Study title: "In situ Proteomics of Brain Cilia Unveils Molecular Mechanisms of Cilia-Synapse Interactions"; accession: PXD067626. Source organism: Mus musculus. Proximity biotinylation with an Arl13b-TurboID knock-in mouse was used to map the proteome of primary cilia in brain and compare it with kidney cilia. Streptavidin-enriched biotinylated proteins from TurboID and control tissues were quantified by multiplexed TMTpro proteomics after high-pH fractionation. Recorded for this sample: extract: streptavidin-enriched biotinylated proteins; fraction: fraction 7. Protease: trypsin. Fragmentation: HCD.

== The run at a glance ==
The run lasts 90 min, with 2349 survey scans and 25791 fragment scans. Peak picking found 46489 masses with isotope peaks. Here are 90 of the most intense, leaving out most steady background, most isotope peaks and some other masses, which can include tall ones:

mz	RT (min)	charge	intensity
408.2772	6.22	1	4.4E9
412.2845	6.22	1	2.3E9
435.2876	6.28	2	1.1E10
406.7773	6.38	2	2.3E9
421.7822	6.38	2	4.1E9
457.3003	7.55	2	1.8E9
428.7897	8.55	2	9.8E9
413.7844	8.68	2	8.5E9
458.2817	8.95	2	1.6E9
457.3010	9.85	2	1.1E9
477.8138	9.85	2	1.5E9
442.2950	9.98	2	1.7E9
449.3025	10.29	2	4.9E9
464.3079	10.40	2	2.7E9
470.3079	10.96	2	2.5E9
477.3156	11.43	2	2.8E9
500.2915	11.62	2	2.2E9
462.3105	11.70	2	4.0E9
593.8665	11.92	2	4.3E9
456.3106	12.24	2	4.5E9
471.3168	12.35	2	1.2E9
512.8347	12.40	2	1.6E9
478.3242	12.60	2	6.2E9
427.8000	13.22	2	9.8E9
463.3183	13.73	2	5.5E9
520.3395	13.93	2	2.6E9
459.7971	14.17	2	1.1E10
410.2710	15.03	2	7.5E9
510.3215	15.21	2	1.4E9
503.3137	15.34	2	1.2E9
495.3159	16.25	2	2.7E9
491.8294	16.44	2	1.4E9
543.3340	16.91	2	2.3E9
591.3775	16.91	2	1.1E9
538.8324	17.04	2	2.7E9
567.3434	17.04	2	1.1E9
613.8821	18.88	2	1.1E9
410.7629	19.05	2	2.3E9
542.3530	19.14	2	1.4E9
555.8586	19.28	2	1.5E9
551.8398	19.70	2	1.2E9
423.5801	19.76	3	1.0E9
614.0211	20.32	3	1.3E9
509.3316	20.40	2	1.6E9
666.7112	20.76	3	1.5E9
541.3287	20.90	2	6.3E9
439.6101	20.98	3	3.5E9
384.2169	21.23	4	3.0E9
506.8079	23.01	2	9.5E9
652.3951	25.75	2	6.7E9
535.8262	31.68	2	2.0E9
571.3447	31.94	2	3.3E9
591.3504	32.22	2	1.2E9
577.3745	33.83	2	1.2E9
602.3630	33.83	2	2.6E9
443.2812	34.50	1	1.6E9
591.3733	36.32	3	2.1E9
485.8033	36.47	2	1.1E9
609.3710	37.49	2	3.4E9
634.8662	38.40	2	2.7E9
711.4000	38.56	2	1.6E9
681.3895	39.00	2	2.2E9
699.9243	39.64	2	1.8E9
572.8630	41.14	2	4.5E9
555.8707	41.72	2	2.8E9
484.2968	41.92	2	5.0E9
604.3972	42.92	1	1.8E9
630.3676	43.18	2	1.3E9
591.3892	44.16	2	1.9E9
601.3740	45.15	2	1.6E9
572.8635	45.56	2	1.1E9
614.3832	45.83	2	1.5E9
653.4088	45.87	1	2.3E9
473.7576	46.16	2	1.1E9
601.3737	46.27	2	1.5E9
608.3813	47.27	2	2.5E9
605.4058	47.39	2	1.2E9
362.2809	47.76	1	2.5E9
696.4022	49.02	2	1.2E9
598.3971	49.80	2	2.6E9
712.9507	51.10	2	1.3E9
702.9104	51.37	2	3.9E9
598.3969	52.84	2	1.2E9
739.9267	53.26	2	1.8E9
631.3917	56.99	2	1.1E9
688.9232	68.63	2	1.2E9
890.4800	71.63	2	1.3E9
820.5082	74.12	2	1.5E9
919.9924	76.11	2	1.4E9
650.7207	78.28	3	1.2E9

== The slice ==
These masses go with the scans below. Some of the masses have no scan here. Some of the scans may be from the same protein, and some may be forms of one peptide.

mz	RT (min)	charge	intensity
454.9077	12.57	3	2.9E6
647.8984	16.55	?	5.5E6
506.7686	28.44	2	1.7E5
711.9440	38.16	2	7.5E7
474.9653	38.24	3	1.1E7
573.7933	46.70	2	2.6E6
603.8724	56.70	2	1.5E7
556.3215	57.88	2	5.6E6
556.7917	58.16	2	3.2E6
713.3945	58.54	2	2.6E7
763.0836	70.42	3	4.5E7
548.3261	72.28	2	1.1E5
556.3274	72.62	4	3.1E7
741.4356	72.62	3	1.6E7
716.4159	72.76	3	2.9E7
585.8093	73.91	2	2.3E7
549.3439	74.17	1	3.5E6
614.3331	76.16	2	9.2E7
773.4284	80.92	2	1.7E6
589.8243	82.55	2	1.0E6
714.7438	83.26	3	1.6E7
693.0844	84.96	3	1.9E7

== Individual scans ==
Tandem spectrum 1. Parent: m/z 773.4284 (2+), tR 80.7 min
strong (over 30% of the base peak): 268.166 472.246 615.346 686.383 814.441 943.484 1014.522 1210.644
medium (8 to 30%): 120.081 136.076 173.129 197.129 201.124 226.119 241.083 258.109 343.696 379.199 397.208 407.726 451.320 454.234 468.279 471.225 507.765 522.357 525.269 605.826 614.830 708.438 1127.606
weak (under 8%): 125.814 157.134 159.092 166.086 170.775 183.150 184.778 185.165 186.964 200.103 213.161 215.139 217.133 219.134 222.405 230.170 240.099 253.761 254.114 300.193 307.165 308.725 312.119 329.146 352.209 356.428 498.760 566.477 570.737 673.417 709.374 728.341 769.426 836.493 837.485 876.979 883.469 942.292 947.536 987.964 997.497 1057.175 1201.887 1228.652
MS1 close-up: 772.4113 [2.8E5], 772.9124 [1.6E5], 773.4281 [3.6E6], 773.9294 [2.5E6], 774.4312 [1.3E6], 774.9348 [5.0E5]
Rank 1: [TMTpro]-YFAQEALTVLS
Certainty: confident, 99%
Source protein: Serine/threonine-protein phosphatase 2A 65 kDa regulatory subunit A alpha isoform (Ppp2r1a, Q76MZ3)
Fragment matches:
- b3, 686.383
- b5, 943.484
- b4, 814.441
- b6, 1014.522
- b2, 615.346
- b8-H2O, 1210.644
- b1, 468.279
- internal QE, 258.109
- immonium F, 120.081
- b7, 1127.606
- internal LT-H2O, 197.129
- y2-H2O, 201.124
- immonium Y, 136.076
- internal AQ, 200.103
- internal AQE, 329.146
- b8, 1228.652
- internal VL-CO, 185.165
- internal VL, 213.161
- internal LT, 215.139
- y3-H2O, 300.193
- b6-NH3, 997.497
- y2, 219.134
- internal QE-H2O, 240.099

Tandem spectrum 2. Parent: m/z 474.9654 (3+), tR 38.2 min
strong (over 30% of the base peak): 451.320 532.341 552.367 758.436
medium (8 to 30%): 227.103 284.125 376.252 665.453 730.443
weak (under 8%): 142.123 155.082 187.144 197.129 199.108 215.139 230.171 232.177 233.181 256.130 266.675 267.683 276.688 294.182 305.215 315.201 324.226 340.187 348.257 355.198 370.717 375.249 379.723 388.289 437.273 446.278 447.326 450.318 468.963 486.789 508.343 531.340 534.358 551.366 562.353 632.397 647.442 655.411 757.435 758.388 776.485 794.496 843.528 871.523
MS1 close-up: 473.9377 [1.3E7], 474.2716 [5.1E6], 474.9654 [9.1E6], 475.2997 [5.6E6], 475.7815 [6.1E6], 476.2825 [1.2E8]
Rank 1: [TMTpro]-AVGPEITK[TMTpro]
Certainty: confident, 99%
Source protein: Serine/threonine-protein phosphatase 2A 65 kDa regulatory subunit A alpha isoform (Ppp2r1a, Q76MZ3)
Fragment matches:
- b5, 758.436
- y2, 552.367
- b3, 532.341
- y1, 451.320
- b1, 376.252
- y3, 665.453
- internal PE, 227.103
- a5, 730.443
- internal GPE, 284.125
- y2^2, 276.688
- y4-H2O, 776.485
- b6, 871.523
- y4, 794.496
- internal GP, 155.082
- tag ion, 305.215
- internal PE-CO, 199.108
- a1, 348.257
- internal IT, 215.139
- a2, 447.326
- y3-H2O, 647.442
- internal IT-CO, 187.144
- y2-H2O, 534.358
- y5-H2O^2, 437.273
- a6, 843.528
- parent-H2O^3, 468.963
- y2-H2O^2, 267.683
- internal IT-H2O, 197.129
- y3-H2O^2, 324.226
- internal PEI, 340.187
- y5^2, 446.278

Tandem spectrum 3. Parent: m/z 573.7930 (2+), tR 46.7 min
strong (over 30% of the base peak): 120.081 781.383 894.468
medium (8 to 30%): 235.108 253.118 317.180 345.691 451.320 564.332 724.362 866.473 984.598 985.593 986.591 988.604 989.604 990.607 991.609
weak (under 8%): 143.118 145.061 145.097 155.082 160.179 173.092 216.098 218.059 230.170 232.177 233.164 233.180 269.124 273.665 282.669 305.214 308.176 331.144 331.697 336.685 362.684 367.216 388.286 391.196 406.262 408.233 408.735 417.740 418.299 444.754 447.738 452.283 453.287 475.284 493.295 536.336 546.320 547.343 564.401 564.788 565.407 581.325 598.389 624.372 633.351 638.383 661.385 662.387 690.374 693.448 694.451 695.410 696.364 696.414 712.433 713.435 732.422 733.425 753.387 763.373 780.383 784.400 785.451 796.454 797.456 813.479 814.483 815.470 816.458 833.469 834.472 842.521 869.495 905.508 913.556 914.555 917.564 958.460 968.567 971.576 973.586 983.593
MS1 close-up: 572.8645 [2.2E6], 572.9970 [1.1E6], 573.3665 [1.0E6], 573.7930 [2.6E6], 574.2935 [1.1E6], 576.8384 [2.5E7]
Rank 1: [TMTpro]-TSAC[Carbamidomethyl]GLFS
Certainty: confident, 99%
Source protein: Serine/threonine-protein phosphatase 2A 65 kDa regulatory subunit A alpha isoform (Ppp2r1a, Q76MZ3) (or a close relative)
Fragment matches:
- immonium F, 120.081
- b5, 781.383
- b6, 894.468
- a6, 866.473
- y2, 253.118
- b4, 724.362
- b3, 564.332
- y2-H2O, 235.108
- b2, 493.295
- tag ion, 305.214
- b1, 406.262
- b2-H2O, 475.284
- a5, 753.387
- b3-H2O, 546.320
- a4, 696.364
- internal C[Carbamidomethyl]GL, 331.144
- b5-H2O, 763.373
- a3, 536.336
- internal C[Carbamidomethyl]G, 218.059
- parent-H2O^2, 564.788

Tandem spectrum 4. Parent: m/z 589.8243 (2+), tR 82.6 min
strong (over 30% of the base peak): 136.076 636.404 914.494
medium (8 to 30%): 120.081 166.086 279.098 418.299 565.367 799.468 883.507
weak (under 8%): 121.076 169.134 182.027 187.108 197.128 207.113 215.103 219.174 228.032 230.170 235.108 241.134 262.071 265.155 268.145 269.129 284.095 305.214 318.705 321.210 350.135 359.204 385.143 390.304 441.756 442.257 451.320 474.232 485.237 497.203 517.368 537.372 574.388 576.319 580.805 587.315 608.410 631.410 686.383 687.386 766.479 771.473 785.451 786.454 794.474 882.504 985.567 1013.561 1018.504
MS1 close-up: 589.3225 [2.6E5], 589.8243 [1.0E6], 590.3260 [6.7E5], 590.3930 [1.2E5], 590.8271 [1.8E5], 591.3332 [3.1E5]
Rank 1: [TMTpro]-LFAYDVF
Certainty: confident, 98%
Source protein: Tubulin--tyrosine ligase-like protein 12 (Ttll12, Q3UDE2)
Fragment matches:
- b5, 914.494
- b3, 636.404
- immonium Y, 136.076
- b2, 565.367
- b1, 418.299
- immonium F, 120.081
- internal YD, 279.098
- y1, 166.086
- b4, 799.468
- internal DV-CO, 187.108
- y2, 265.155
- a1, 390.304
- internal AYD, 350.135
- tag ion, 305.214
- b6, 1013.561
- a3, 608.410
- internal AY-CO, 207.113
- internal AY, 235.108
- a2, 537.372
- a4, 771.473
- internal DV, 215.103
- internal FAYD, 497.203
- a6, 985.567

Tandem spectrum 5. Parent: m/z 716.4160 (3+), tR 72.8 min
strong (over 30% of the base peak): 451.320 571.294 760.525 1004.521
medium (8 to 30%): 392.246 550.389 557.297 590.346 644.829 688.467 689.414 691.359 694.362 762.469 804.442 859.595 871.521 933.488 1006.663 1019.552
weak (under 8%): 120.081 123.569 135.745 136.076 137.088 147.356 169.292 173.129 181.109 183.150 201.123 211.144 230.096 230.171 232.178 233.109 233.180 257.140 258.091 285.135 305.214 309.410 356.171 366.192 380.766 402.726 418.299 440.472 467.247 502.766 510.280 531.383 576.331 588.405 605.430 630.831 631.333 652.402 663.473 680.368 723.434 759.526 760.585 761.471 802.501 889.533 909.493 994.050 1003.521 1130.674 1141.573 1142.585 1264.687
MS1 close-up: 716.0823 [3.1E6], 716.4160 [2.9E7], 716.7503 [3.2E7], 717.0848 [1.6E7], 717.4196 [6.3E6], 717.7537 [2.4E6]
Rank 1: [TMTpro]-SPSDLEAHFVPLVK[TMTpro]
Certainty: confident, 99%
Source protein: Serine/threonine-protein phosphatase 2A 65 kDa regulatory subunit A alpha isoform (Ppp2r1a, Q76MZ3)
Fragment matches:
- y4, 760.525
- b7, 1004.521
- y1, 451.320
- b8^2, 571.294
- b9^2, 644.829
- b6, 933.488
- b10^2, 694.362
- b4, 691.359
- y5, 859.595
- y2, 550.389
- y6, 1006.663
- b5, 804.442
- b1, 392.246
- immonium F, 120.081
- internal HF, 285.135
- y3, 663.473
- internal AHF, 356.171
- y4^2, 380.766
- internal HF-CO, 257.140
- tag ion, 305.214
- internal PL, 211.144
- b3, 576.331
- b8 13C, 1142.585
- internal PL-CO, 183.150
- b8, 1141.573

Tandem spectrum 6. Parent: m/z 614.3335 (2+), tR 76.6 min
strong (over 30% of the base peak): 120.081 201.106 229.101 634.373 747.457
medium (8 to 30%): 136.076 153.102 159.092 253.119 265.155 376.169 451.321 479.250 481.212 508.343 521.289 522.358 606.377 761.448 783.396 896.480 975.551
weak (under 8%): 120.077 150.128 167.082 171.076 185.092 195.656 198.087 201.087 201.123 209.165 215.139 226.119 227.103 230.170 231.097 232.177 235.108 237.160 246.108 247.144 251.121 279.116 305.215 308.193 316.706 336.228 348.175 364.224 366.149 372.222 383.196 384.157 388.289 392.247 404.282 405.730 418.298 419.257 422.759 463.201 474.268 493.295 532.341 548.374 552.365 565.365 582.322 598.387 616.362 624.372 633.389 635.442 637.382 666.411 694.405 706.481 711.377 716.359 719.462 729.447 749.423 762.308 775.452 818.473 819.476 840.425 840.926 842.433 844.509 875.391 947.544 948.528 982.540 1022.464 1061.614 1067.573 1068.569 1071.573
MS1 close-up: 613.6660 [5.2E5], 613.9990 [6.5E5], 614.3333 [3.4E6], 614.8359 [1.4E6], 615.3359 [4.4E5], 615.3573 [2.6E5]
Rank 1: [TMTpro]-SEIIPMFS
Certainty: confident, 99%
Source protein: Serine/threonine-protein phosphatase 2A 65 kDa regulatory subunit A alpha isoform (Ppp2r1a, Q76MZ3)
Fragment matches:
- b4, 747.457
- b3, 634.373
- immonium F, 120.081
- internal PM, 229.101
- internal PM-CO, 201.106
- b2, 521.289
- y4, 481.212
- y2, 253.119
- b6, 975.551
- internal PMF, 376.169
- a3, 606.377
- a4, 719.462
- y2-H2O, 235.108
- tag ion, 305.215
- b5, 844.509
- b4-H2O, 729.447
- b1, 392.247
- internal MF-CO, 251.121
- b3-H2O, 616.362
- internal MF, 279.116
- y3, 384.157
- y4-H2O, 463.201
- y3-H2O, 366.149
- a2, 493.295

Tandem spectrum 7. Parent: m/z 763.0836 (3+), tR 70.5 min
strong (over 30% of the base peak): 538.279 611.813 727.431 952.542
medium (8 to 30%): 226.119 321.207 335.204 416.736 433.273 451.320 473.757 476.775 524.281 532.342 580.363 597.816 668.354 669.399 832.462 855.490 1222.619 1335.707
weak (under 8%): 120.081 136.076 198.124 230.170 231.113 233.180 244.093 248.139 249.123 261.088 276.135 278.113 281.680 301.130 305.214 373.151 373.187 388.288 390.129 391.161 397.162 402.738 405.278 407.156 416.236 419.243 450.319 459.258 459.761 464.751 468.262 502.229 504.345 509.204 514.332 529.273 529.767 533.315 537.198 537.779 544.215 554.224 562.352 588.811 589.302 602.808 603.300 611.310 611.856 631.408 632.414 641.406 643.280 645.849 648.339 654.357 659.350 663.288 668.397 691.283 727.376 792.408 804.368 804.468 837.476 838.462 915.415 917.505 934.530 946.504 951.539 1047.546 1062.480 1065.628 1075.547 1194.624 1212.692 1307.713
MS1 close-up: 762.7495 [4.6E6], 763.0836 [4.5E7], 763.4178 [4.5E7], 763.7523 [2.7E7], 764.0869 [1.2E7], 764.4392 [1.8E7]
Rank 1: [TMTpro]-QVHYNEFIPQFEK[TMTpro]
Certainty: confident, 99%
Source protein: Tubulin--tyrosine ligase-like protein 12 (Ttll12, Q3UDE2)
Fragment matches:
- y5, 952.542
- b6^2, 538.279
- b7^2, 611.813
- y3, 727.431
- b5^2, 473.757
- b2, 532.342
- b3^2, 335.204
- y1, 451.320
- b3, 669.399
- internal PQ, 226.119
- y5^2, 476.775
- y2, 580.363
- b7, 1222.619
- b1, 433.273
- b8, 1335.707
- b4^2, 416.736
- b4, 832.462
- b8^2, 668.354
- y4, 855.490
- b6, 1075.547
- y5-NH3^2, 468.262
- immonium Y, 136.076
- y4-NH3, 838.462
- a8, 1307.713
- internal NEF, 391.161
- y6, 1065.628
- internal PQ-CO, 198.124
- b7-NH3^2, 603.300
- a7, 1194.624
- internal YN, 278.113
- a3, 641.406
- internal PQF, 373.187
- immonium F, 120.081
- a2, 504.345
- tag ion, 305.214
- internal YNE, 407.156
- y4-H2O^2, 419.243
- b6-H2O^2, 529.273
- b5, 946.504
- b7-H2O^2, 602.808
- y2-H2O, 562.352
- internal NE, 244.093
- internal NEF-H2O, 373.151
- y5-H2O, 934.530
- y7, 1212.692
- y4-H2O, 837.476
- internal HY, 301.130
- internal PQFE, 502.229
- a4, 804.468
- a1, 405.278
- b6-NH3^2, 529.767
- b8-H2O^2, 659.350
- b5-H2O^2, 464.751
- y6^2, 533.315
- internal YNEF, 554.224
- y2-H2O^2, 281.680
- internal HYNE, 544.215
- internal QF, 276.135
- b2-H2O, 514.332
- internal QF-CO, 248.139

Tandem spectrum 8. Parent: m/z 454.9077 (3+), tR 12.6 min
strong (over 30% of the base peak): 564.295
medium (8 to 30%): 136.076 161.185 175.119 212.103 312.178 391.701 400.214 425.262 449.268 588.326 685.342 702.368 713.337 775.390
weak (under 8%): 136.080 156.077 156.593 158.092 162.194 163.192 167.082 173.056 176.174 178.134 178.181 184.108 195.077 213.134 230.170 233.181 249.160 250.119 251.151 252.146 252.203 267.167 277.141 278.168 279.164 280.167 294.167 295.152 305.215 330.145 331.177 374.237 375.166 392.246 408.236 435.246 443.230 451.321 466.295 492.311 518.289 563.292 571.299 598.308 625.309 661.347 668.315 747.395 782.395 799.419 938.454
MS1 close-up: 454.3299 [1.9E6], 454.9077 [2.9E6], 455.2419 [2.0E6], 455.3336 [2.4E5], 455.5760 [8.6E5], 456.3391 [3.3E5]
Rank 1: [TMTpro]-SGDPNYLHR
Certainty: confident, 99%
Source protein: Serine/threonine-protein phosphatase 2A 65 kDa regulatory subunit A alpha isoform (Ppp2r1a, Q76MZ3)
Fragment matches:
- b3, 564.295
- y4, 588.326
- immonium Y, 136.076
- y1, 175.119
- y2, 312.178
- y5, 702.368
- y3, 425.262
- b5, 775.390
- internal PN, 212.103
- b2, 449.268
- y6^2, 400.214
- y6-NH3^2, 391.701
- y5-NH3, 685.342
- y6, 799.419
- b1, 392.246
- y6-NH3, 782.395
- y2-NH3, 295.152
- b4, 661.347
- y2^2, 156.593
- y1-NH3, 158.092
- y2-H2O, 294.167
- internal LH, 251.151
- y4-NH3, 571.299
- b6, 938.454
- internal PNY, 375.166
- internal PN-CO, 184.108
- tag ion, 305.215
- a5, 747.395
- y3-NH3, 408.236
- internal PNYLH, 625.309
- internal GD, 173.056
- y3^2, 213.134

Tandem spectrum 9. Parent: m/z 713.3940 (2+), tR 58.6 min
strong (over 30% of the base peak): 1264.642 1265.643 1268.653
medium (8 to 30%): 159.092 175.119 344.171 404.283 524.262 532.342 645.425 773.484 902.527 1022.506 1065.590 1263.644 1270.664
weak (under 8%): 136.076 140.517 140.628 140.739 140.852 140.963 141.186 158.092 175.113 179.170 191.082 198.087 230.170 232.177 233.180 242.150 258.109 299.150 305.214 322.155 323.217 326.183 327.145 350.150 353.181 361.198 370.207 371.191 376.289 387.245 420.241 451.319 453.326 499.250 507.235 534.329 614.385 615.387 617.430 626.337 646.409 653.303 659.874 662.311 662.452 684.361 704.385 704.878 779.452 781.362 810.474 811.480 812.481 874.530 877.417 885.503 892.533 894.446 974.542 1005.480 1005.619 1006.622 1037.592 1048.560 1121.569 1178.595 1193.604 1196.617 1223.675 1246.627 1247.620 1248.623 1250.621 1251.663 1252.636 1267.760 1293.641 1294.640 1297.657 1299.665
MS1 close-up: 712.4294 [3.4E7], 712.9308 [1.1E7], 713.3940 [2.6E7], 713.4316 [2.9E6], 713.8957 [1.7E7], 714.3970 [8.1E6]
Rank 1: [TMTpro]-VQLQEYWR
Certainty: confident, 99%
Source protein: CDP-diacylglycerol--glycerol-3-phosphate 3-phosphatidyltransferase, mitochondrial (Pgs1, Q8BHF7)
Fragment matches:
- y1, 175.119
- b5, 902.527
- y7, 1022.506
- b1, 404.283
- b2, 532.342
- y3, 524.262
- b6, 1065.590
- immonium W, 159.092
- y2-NH3, 344.171
- b3, 645.425
- b4, 773.484
- immonium Y, 136.076
- a1, 376.289
- y6, 894.446
- b7, 1251.663
- y5, 781.362
- tag ion, 305.214
- y1-NH3, 158.092
- parent-NH3^2, 704.878
- a6, 1037.592
- y3-NH3, 507.235
- internal LQE-H2O, 353.181
- y4, 653.303
- y2, 361.198
- y7-NH3, 1005.480
- a7, 1223.675
- a5, 874.530
- a3, 617.430
- b6-NH3, 1048.560
- internal LQE, 371.191
- parent-H2O^2, 704.385
- internal QLQE, 499.250
- y6-NH3, 877.417
- b5-NH3, 885.503
- internal QLQ, 370.207

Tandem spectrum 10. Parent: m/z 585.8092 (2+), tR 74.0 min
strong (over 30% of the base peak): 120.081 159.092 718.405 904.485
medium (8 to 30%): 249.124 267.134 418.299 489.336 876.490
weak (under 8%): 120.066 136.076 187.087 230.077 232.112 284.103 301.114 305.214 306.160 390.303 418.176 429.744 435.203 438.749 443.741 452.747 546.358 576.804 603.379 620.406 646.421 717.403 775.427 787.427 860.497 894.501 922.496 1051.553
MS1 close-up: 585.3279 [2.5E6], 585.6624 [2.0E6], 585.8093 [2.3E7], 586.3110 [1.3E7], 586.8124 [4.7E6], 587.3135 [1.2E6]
Rank 1: [TMTpro]-LAGGDWFT
Certainty: confident, 99%
Source protein: Serine/threonine-protein phosphatase 2A 65 kDa regulatory subunit A alpha isoform (Ppp2r1a, Q76MZ3)
Fragment matches:
- b5, 718.405
- immonium F, 120.081
- immonium W, 159.092
- b6, 904.485
- a6, 876.490
- y2-H2O, 249.124
- b1, 418.299
- y2, 267.134
- b2, 489.336
- b4, 603.379
- parent-H2O^2, 576.804
- b3, 546.358
- y1, 120.066
- a1, 390.303
- y3-H2O, 435.203
- internal GGD, 230.077
- b7, 1051.553
- tag ion, 305.214
- internal AGGD, 301.114

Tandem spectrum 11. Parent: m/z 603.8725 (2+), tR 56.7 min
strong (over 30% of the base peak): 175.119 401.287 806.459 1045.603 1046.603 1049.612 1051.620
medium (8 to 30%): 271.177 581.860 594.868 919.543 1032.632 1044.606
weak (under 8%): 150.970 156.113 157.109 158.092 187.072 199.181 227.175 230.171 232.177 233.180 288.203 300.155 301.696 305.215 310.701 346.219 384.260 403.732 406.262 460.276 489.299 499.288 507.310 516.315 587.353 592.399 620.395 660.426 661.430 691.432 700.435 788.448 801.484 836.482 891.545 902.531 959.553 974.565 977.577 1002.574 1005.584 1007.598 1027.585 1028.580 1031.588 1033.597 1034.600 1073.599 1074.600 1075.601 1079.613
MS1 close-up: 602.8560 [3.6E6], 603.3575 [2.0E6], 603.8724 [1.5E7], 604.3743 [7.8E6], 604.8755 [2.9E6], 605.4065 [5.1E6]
Rank 1: [TMTpro]-TTLADILR
Certainty: possible, 50%
Next best: [TMTpro]-TLTADILR - unlikely, 20%
The order of two neighbouring residues is in doubt.
Fragment matches (top candidate):
- b5, 806.459
- y3, 401.287
- y1, 175.119
- b6, 919.543
- b7, 1032.632
- y2-NH3, 271.177
- parent-H2O^2, 594.868
- y7, 801.484
- b3, 620.395
- b4, 691.432
- b1, 406.262
- b2, 507.310
- y1-NH3, 158.092
- y2, 288.203
- y5, 587.353
- y6, 700.435
- y4, 516.315
- tag ion, 305.215
- b2-H2O, 489.299
- a6, 891.545
- internal IL-CO, 199.181
- b5-H2O, 788.448
- internal LAD, 300.155
- y3-NH3, 384.260
- y4-NH3, 499.288
- internal IL, 227.175
- a3, 592.399
- internal AD, 187.072
- y1-H2O, 157.109

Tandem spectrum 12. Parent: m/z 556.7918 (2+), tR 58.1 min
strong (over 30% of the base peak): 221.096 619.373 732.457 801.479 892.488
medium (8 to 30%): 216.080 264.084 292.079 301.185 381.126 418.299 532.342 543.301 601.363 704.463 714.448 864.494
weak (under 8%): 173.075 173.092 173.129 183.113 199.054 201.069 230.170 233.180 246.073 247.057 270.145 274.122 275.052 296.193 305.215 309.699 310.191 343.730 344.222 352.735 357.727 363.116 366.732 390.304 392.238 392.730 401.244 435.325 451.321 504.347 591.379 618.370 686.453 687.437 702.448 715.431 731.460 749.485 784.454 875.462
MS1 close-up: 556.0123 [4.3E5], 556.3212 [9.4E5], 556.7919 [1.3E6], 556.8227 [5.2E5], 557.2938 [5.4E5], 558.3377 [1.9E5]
Rank 1: [TMTpro]-LNSLC[Carbamidomethyl]MA
Certainty: probable, 95%
Source protein: Serine/threonine-protein phosphatase 2A 65 kDa regulatory subunit A alpha isoform (Ppp2r1a, Q76MZ3) (or a close relative)
Fragment matches:
- b4, 732.457
- b3, 619.373
- b5, 892.488
- y2, 221.096
- b3-H2O, 601.363
- b2, 532.342
- a5, 864.494
- a4, 704.463
- b1, 418.299
- b4-H2O, 714.448
- internal C[Carbamidomethyl]M-CO, 264.084
- internal C[Carbamidomethyl]M, 292.079
- y3, 381.126
- a3, 591.379
- y3-H2O, 363.116
- b5-NH3, 875.462
- a1, 390.304
- tag ion, 305.215
- b4-NH3, 715.431
- internal LC[Carbamidomethyl], 274.122
- a2, 504.347

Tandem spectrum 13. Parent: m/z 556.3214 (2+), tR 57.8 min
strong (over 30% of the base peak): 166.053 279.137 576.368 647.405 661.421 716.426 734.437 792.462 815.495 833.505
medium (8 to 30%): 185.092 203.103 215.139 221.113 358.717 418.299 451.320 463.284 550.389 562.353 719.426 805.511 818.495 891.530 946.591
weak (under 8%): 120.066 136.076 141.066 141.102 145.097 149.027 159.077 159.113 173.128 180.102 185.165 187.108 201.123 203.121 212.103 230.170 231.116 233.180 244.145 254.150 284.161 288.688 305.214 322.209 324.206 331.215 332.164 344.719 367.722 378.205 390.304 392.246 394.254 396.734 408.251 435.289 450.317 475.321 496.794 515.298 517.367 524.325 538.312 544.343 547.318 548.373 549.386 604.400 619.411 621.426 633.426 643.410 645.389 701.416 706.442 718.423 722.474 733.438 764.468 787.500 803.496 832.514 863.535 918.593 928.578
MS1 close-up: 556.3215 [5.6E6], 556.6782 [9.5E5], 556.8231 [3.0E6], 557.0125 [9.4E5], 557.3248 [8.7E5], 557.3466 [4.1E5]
Rank 1: [TMTpro]-SALASVIM[Oxidation]
Certainty: confident, 99%
Source protein: Serine/threonine-protein phosphatase 2A 65 kDa regulatory subunit A alpha isoform (Ppp2r1a, Q76MZ3) (or a close relative)
Fragment matches:
- y1, 166.053
- b5, 734.437
- b5-H2O, 716.426
- y2, 279.137
- b6-H2O, 815.495
- b6, 833.505
- b4, 647.405
- b3, 576.368
- b7, 946.591
- b2, 463.284
- a6, 805.511
- y2-CH4SO, 215.139
- b1, 392.246
- a5, 706.442
- parent-CH4SO^2, 524.325
- internal AS-H2O, 141.066
- tag ion, 305.214
- a3, 548.373
- internal AS, 159.077
- y3, 378.205
- parent-H2O^2, 547.318
- internal SV, 187.108
- internal SV-CO, 159.113
- a2, 435.289
- a7, 918.593
- b7-H2O, 928.578
- a4, 619.411

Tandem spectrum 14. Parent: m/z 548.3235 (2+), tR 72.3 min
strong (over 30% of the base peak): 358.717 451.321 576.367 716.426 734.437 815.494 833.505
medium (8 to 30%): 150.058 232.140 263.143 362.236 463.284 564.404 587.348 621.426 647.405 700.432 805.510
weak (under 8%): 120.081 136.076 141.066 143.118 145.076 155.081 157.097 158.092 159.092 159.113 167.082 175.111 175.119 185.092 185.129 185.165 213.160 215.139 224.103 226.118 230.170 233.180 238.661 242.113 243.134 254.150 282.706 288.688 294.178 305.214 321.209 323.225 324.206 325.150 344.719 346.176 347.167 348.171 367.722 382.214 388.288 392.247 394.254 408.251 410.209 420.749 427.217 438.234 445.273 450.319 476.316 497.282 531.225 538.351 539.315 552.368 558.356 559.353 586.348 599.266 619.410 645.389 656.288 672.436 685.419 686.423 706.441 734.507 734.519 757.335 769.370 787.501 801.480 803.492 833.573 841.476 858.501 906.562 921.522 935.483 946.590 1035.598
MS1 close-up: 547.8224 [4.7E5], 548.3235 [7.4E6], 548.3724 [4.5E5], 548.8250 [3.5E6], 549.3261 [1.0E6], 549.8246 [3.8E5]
Relative to scan 13, this peptide measures about 16.00 Da lighter. Shared peaks include scan 13's b1, b2, b3, b4, b5, b6 and b7. Shifted by that mass: scan 13's y1 to 150.058, y2 to 263.143.
Rank 1: [TMTpro]-SALASVIM
Certainty: confident, 99%
Source protein: Serine/threonine-protein phosphatase 2A 65 kDa regulatory subunit A alpha isoform (Ppp2r1a, Q76MZ3) (or a close relative)
Fragment matches:
- b5-H2O, 716.426
- b5, 734.437
- b6-H2O, 815.494
- b6, 833.505
- b3, 576.367
- b4, 647.405
- y2, 263.143
- b2, 463.284
- y1, 150.058
- a6, 805.510
- b1, 392.247
- a5, 706.441
- tag ion, 305.214
- b7, 946.590
- internal VI-CO, 185.165
- b2-H2O, 445.273
- internal VI, 213.160
- b3-H2O, 558.356
- parent-H2O^2, 539.315
- internal AL, 185.129
- a4, 619.410

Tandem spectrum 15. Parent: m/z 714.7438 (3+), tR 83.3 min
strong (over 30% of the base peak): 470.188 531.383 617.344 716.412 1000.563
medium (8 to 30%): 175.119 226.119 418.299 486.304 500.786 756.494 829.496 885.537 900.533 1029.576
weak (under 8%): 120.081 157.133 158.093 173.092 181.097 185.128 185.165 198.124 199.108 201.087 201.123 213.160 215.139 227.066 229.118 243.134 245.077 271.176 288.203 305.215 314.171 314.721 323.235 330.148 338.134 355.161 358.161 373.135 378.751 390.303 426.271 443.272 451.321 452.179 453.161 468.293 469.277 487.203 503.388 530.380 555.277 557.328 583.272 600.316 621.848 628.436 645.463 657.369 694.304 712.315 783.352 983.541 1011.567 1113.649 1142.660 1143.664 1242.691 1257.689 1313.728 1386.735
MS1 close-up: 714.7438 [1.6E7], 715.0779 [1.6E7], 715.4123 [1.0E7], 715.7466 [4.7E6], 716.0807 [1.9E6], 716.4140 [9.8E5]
Rank 1: [TMTpro]-LLPQEDLEALVMPTLR
Certainty: confident, 99%
Source protein: Serine/threonine-protein phosphatase 2A 65 kDa regulatory subunit A alpha isoform (Ppp2r1a, Q76MZ3)
Fragment matches:
- b2, 531.383
- y6, 716.412
- b6, 1000.563
- y5, 617.344
- internal PQED, 470.188
- y4, 486.304
- y8, 900.533
- y7, 829.496
- b1, 418.299
- y9, 1029.576
- b4, 756.494
- internal PQ, 226.119
- y1, 175.119
- b5, 885.537
- internal PQE, 355.161
- internal PQEDLE, 712.315
- internal LE, 243.134
- y4-NH3, 469.277
- internal PQEDL, 583.272
- internal DL-CO, 201.123
- b7, 1113.649
- internal EDL, 358.161
- a1, 390.303
- internal LEA, 314.171
- b9, 1313.728
- internal DL, 229.118
- y10 13C, 1143.664
- y11, 1257.689
- b6-NH3, 983.541
- internal ED, 245.077
- y10, 1142.660
- y5-NH3, 600.316
- a2, 503.388
- internal PT-H2O, 181.097
- b8, 1242.691
- y12, 1386.735
- internal ED-H2O, 227.066
- internal AL-CO, 157.133
- internal AL, 185.128
- y4-H2O, 468.293
- tag ion, 305.215
- internal EA, 201.087
- internal TL, 215.139
- y2-NH3, 271.176
- b3, 628.436
- internal EDLE, 487.203
- internal QED, 373.135
- internal PT, 199.108
- internal LV-CO, 185.165
- y1-NH3, 158.093
- internal PQ-CO, 198.124
- y9-H2O, 1011.567
- y2, 288.203
- internal LV, 213.160
- internal EA-CO, 173.092
- internal MPT, 330.148

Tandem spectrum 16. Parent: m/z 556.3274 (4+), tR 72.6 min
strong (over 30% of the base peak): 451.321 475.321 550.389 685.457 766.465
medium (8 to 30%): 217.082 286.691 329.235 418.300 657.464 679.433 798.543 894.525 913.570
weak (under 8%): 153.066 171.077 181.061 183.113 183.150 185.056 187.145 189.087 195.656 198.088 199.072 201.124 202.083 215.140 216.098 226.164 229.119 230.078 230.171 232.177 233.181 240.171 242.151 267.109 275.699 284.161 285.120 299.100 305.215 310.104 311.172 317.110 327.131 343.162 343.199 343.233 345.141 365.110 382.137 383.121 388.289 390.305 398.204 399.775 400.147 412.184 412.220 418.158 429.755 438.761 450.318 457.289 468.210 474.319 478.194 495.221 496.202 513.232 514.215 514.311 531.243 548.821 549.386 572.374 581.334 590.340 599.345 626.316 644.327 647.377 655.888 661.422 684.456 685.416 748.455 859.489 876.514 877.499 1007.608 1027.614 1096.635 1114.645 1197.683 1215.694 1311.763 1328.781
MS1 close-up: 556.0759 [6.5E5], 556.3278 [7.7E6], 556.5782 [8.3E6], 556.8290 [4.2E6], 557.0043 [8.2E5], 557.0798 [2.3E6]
Rank 1: [TMTpro]-IGPILDNSTLQSEVK[TMTpro]
Certainty: confident, 99%
Source protein: Serine/threonine-protein phosphatase 2A 65 kDa regulatory subunit A alpha isoform (Ppp2r1a, Q76MZ3)
Fragment matches:
- y1, 451.321
- b4, 685.457
- b2, 475.321
- y2, 550.389
- y4, 766.465
- b1, 418.300
- b5, 798.543
- a4, 657.464
- y3, 679.433
- b6, 913.570
- y5, 894.525
- internal SE, 217.082
- internal SE-H2O, 199.072
- y2^2, 275.699
- y5-NH3, 877.499
- internal ST, 189.087
- internal LD, 229.119
- tag ion, 305.215
- internal DN, 230.078
- internal LQ, 242.151
- b7, 1027.614
- internal QS-H2O, 198.088
- internal LDN, 343.162
- internal ST-H2O, 171.077
- y4-H2O, 748.455
- y5-H2O, 876.514
- b9-H2O, 1197.683
- a1, 390.305
- internal NS, 202.083
- y5-H2O^2, 438.761
- y6, 1007.608
- internal TL-CO, 187.145
- y3-H2O, 661.422
- b9, 1215.694
- internal QS, 216.098
- internal QSE-H2O, 327.131
- internal DNS-H2O, 299.100
- b8, 1114.645
- b10, 1328.781
- b3, 572.374
- internal LD-CO, 201.124
- internal TL, 215.140
- internal DNS, 317.110
- y1^2, 226.164
- internal QSE, 345.141
- internal DNST, 418.158
- internal TLQ, 343.199
- b10-NH3, 1311.763
- b8-H2O, 1096.635

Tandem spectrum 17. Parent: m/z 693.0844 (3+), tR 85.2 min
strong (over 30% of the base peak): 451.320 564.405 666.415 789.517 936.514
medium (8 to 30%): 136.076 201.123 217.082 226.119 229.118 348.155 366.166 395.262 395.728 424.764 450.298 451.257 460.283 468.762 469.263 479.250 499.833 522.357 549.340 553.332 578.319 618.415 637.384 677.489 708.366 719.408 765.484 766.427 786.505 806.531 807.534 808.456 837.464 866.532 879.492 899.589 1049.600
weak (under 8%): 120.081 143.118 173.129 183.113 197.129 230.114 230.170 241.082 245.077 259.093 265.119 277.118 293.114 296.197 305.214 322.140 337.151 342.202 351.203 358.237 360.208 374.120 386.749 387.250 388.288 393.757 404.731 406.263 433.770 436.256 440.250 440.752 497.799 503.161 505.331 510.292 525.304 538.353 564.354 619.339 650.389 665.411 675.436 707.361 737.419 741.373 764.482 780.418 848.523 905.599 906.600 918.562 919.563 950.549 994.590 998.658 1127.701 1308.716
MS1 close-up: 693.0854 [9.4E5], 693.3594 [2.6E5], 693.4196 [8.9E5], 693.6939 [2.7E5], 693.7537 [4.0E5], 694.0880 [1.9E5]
Rank 1: [TMTpro]-SLLPAIVELAEDAK[TMTpro]
Certainty: confident, 99%
Source protein: Serine/threonine-protein phosphatase 2A 65 kDa regulatory subunit A alpha isoform (Ppp2r1a, Q76MZ3) (or a close relative)
Fragment matches:
- y1, 451.320
- b5, 786.505
- b3, 618.415
- y2, 522.357
- y4, 766.427
- y3, 637.384
- b6, 899.589
- y5, 837.464
- internal IVE, 342.202
- tag ion, 305.214
- b8, 1127.701
- b2, 505.331
- b7, 998.658
- y6, 950.549
- internal PAIVE, 510.292

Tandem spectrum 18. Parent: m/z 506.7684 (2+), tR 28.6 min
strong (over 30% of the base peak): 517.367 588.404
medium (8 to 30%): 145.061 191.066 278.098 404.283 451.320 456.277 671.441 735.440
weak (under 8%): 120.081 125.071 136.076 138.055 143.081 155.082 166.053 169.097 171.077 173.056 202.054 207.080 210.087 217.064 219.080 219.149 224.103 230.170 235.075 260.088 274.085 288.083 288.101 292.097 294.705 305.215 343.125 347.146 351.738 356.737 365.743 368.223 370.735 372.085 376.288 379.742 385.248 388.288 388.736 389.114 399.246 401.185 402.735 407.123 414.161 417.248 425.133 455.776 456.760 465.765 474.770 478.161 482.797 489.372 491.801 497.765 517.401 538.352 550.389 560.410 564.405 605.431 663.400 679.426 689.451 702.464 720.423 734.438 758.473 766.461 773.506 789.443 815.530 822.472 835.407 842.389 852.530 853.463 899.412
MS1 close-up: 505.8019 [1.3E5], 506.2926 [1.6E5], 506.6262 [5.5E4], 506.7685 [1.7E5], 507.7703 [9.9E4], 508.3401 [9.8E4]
Rank 1: [TMTpro]-VLAM[Oxidation]SGD
Certainty: confident, 98%
Source protein: Serine/threonine-protein phosphatase 2A 65 kDa regulatory subunit A alpha isoform (Ppp2r1a, Q76MZ3)
Fragment matches:
- b3, 588.404
- b2, 517.367
- b1, 404.283
- b4, 735.440
- internal SG, 145.061
- y3, 278.098
- y2, 191.066
- b4-CH4SO, 671.441
- internal M[Oxidation]S-H2O, 217.064
- y3-H2O, 260.088
- a1, 376.288
- internal M[Oxidation]S, 235.075
- y4-H2O, 407.123
- tag ion, 305.215
- internal AM[Oxidation], 219.080
- a3, 560.410
- b5, 822.472
- parent-CH4SO^2, 474.770
- y4, 425.133
- y2-H2O, 173.056
- parent-H2O^2, 497.765
- b5-CH4SO, 758.473
- a2, 489.372
- internal M[Oxidation]SG-H2O, 274.085
- internal M[Oxidation]S-CO, 207.080
- y5-H2O, 478.161
- internal M[Oxidation]SG, 292.097

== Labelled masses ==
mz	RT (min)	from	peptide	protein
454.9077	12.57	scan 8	[TMTpro]-SGDPNYLHR	Ppp2r1a
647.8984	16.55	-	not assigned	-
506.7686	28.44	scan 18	[TMTpro]-VLAM[Oxidation]SGD	Ppp2r1a
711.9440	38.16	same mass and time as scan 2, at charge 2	[TMTpro]-AVGPEITK[TMTpro]	Ppp2r1a
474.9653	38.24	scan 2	[TMTpro]-AVGPEITK[TMTpro]	Ppp2r1a
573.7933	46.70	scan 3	[TMTpro]-TSAC[Carbamidomethyl]GLFS	Ppp2r1a (or a close relative)
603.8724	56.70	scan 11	[TMTpro]-TTLADILR (uncertain)	-
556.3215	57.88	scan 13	[TMTpro]-SALASVIM[Oxidation]	Ppp2r1a (or a close relative)
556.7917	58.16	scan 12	[TMTpro]-LNSLC[Carbamidomethyl]MA	Ppp2r1a (or a close relative)
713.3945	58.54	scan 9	[TMTpro]-VQLQEYWR	Pgs1
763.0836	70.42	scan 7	[TMTpro]-QVHYNEFIPQFEK[TMTpro]	Ttll12
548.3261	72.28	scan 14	[TMTpro]-SALASVIM	Ppp2r1a (or a close relative)
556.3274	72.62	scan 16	[TMTpro]-IGPILDNSTLQSEVK[TMTpro]	Ppp2r1a
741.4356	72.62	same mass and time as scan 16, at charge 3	[TMTpro]-IGPILDNSTLQSEVK[TMTpro]	Ppp2r1a
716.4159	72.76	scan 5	[TMTpro]-SPSDLEAHFVPLVK[TMTpro]	Ppp2r1a
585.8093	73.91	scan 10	[TMTpro]-LAGGDWFT	Ppp2r1a
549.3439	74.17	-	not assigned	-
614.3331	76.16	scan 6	[TMTpro]-SEIIPMFS	Ppp2r1a
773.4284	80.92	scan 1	[TMTpro]-YFAQEALTVLS	Ppp2r1a
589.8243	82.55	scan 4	[TMTpro]-LFAYDVF	Ttll12
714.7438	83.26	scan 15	[TMTpro]-LLPQEDLEALVMPTLR	Ppp2r1a
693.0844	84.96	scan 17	[TMTpro]-SLLPAIVELAEDAK[TMTpro]	Ppp2r1a (or a close relative)

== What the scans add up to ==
- Scans 1, 2, 3, 5, 6, 8, 10, 12, 13, 14, 15, 16, 17 and 18: 13 peptides of Serine/threonine-protein phosphatase 2A 65 kDa regulatory subunit A alpha isoform (Ppp2r1a, Q76MZ3). These scans cover residues 120-133, 135-142, 145-152, 203-210, 234-249, 273-280, 343-350, 403-416, 443-449, 486-498, 547-561 and 577-587 of its 589 residues. 4 of the peptides could also come from a close relative.
- Scans 4 and 7: 2 peptides of Tubulin--tyrosine ligase-like protein 12 (Ttll12, Q3UDE2). These scans cover residues 480-486 and 520-532 of its 639 residues.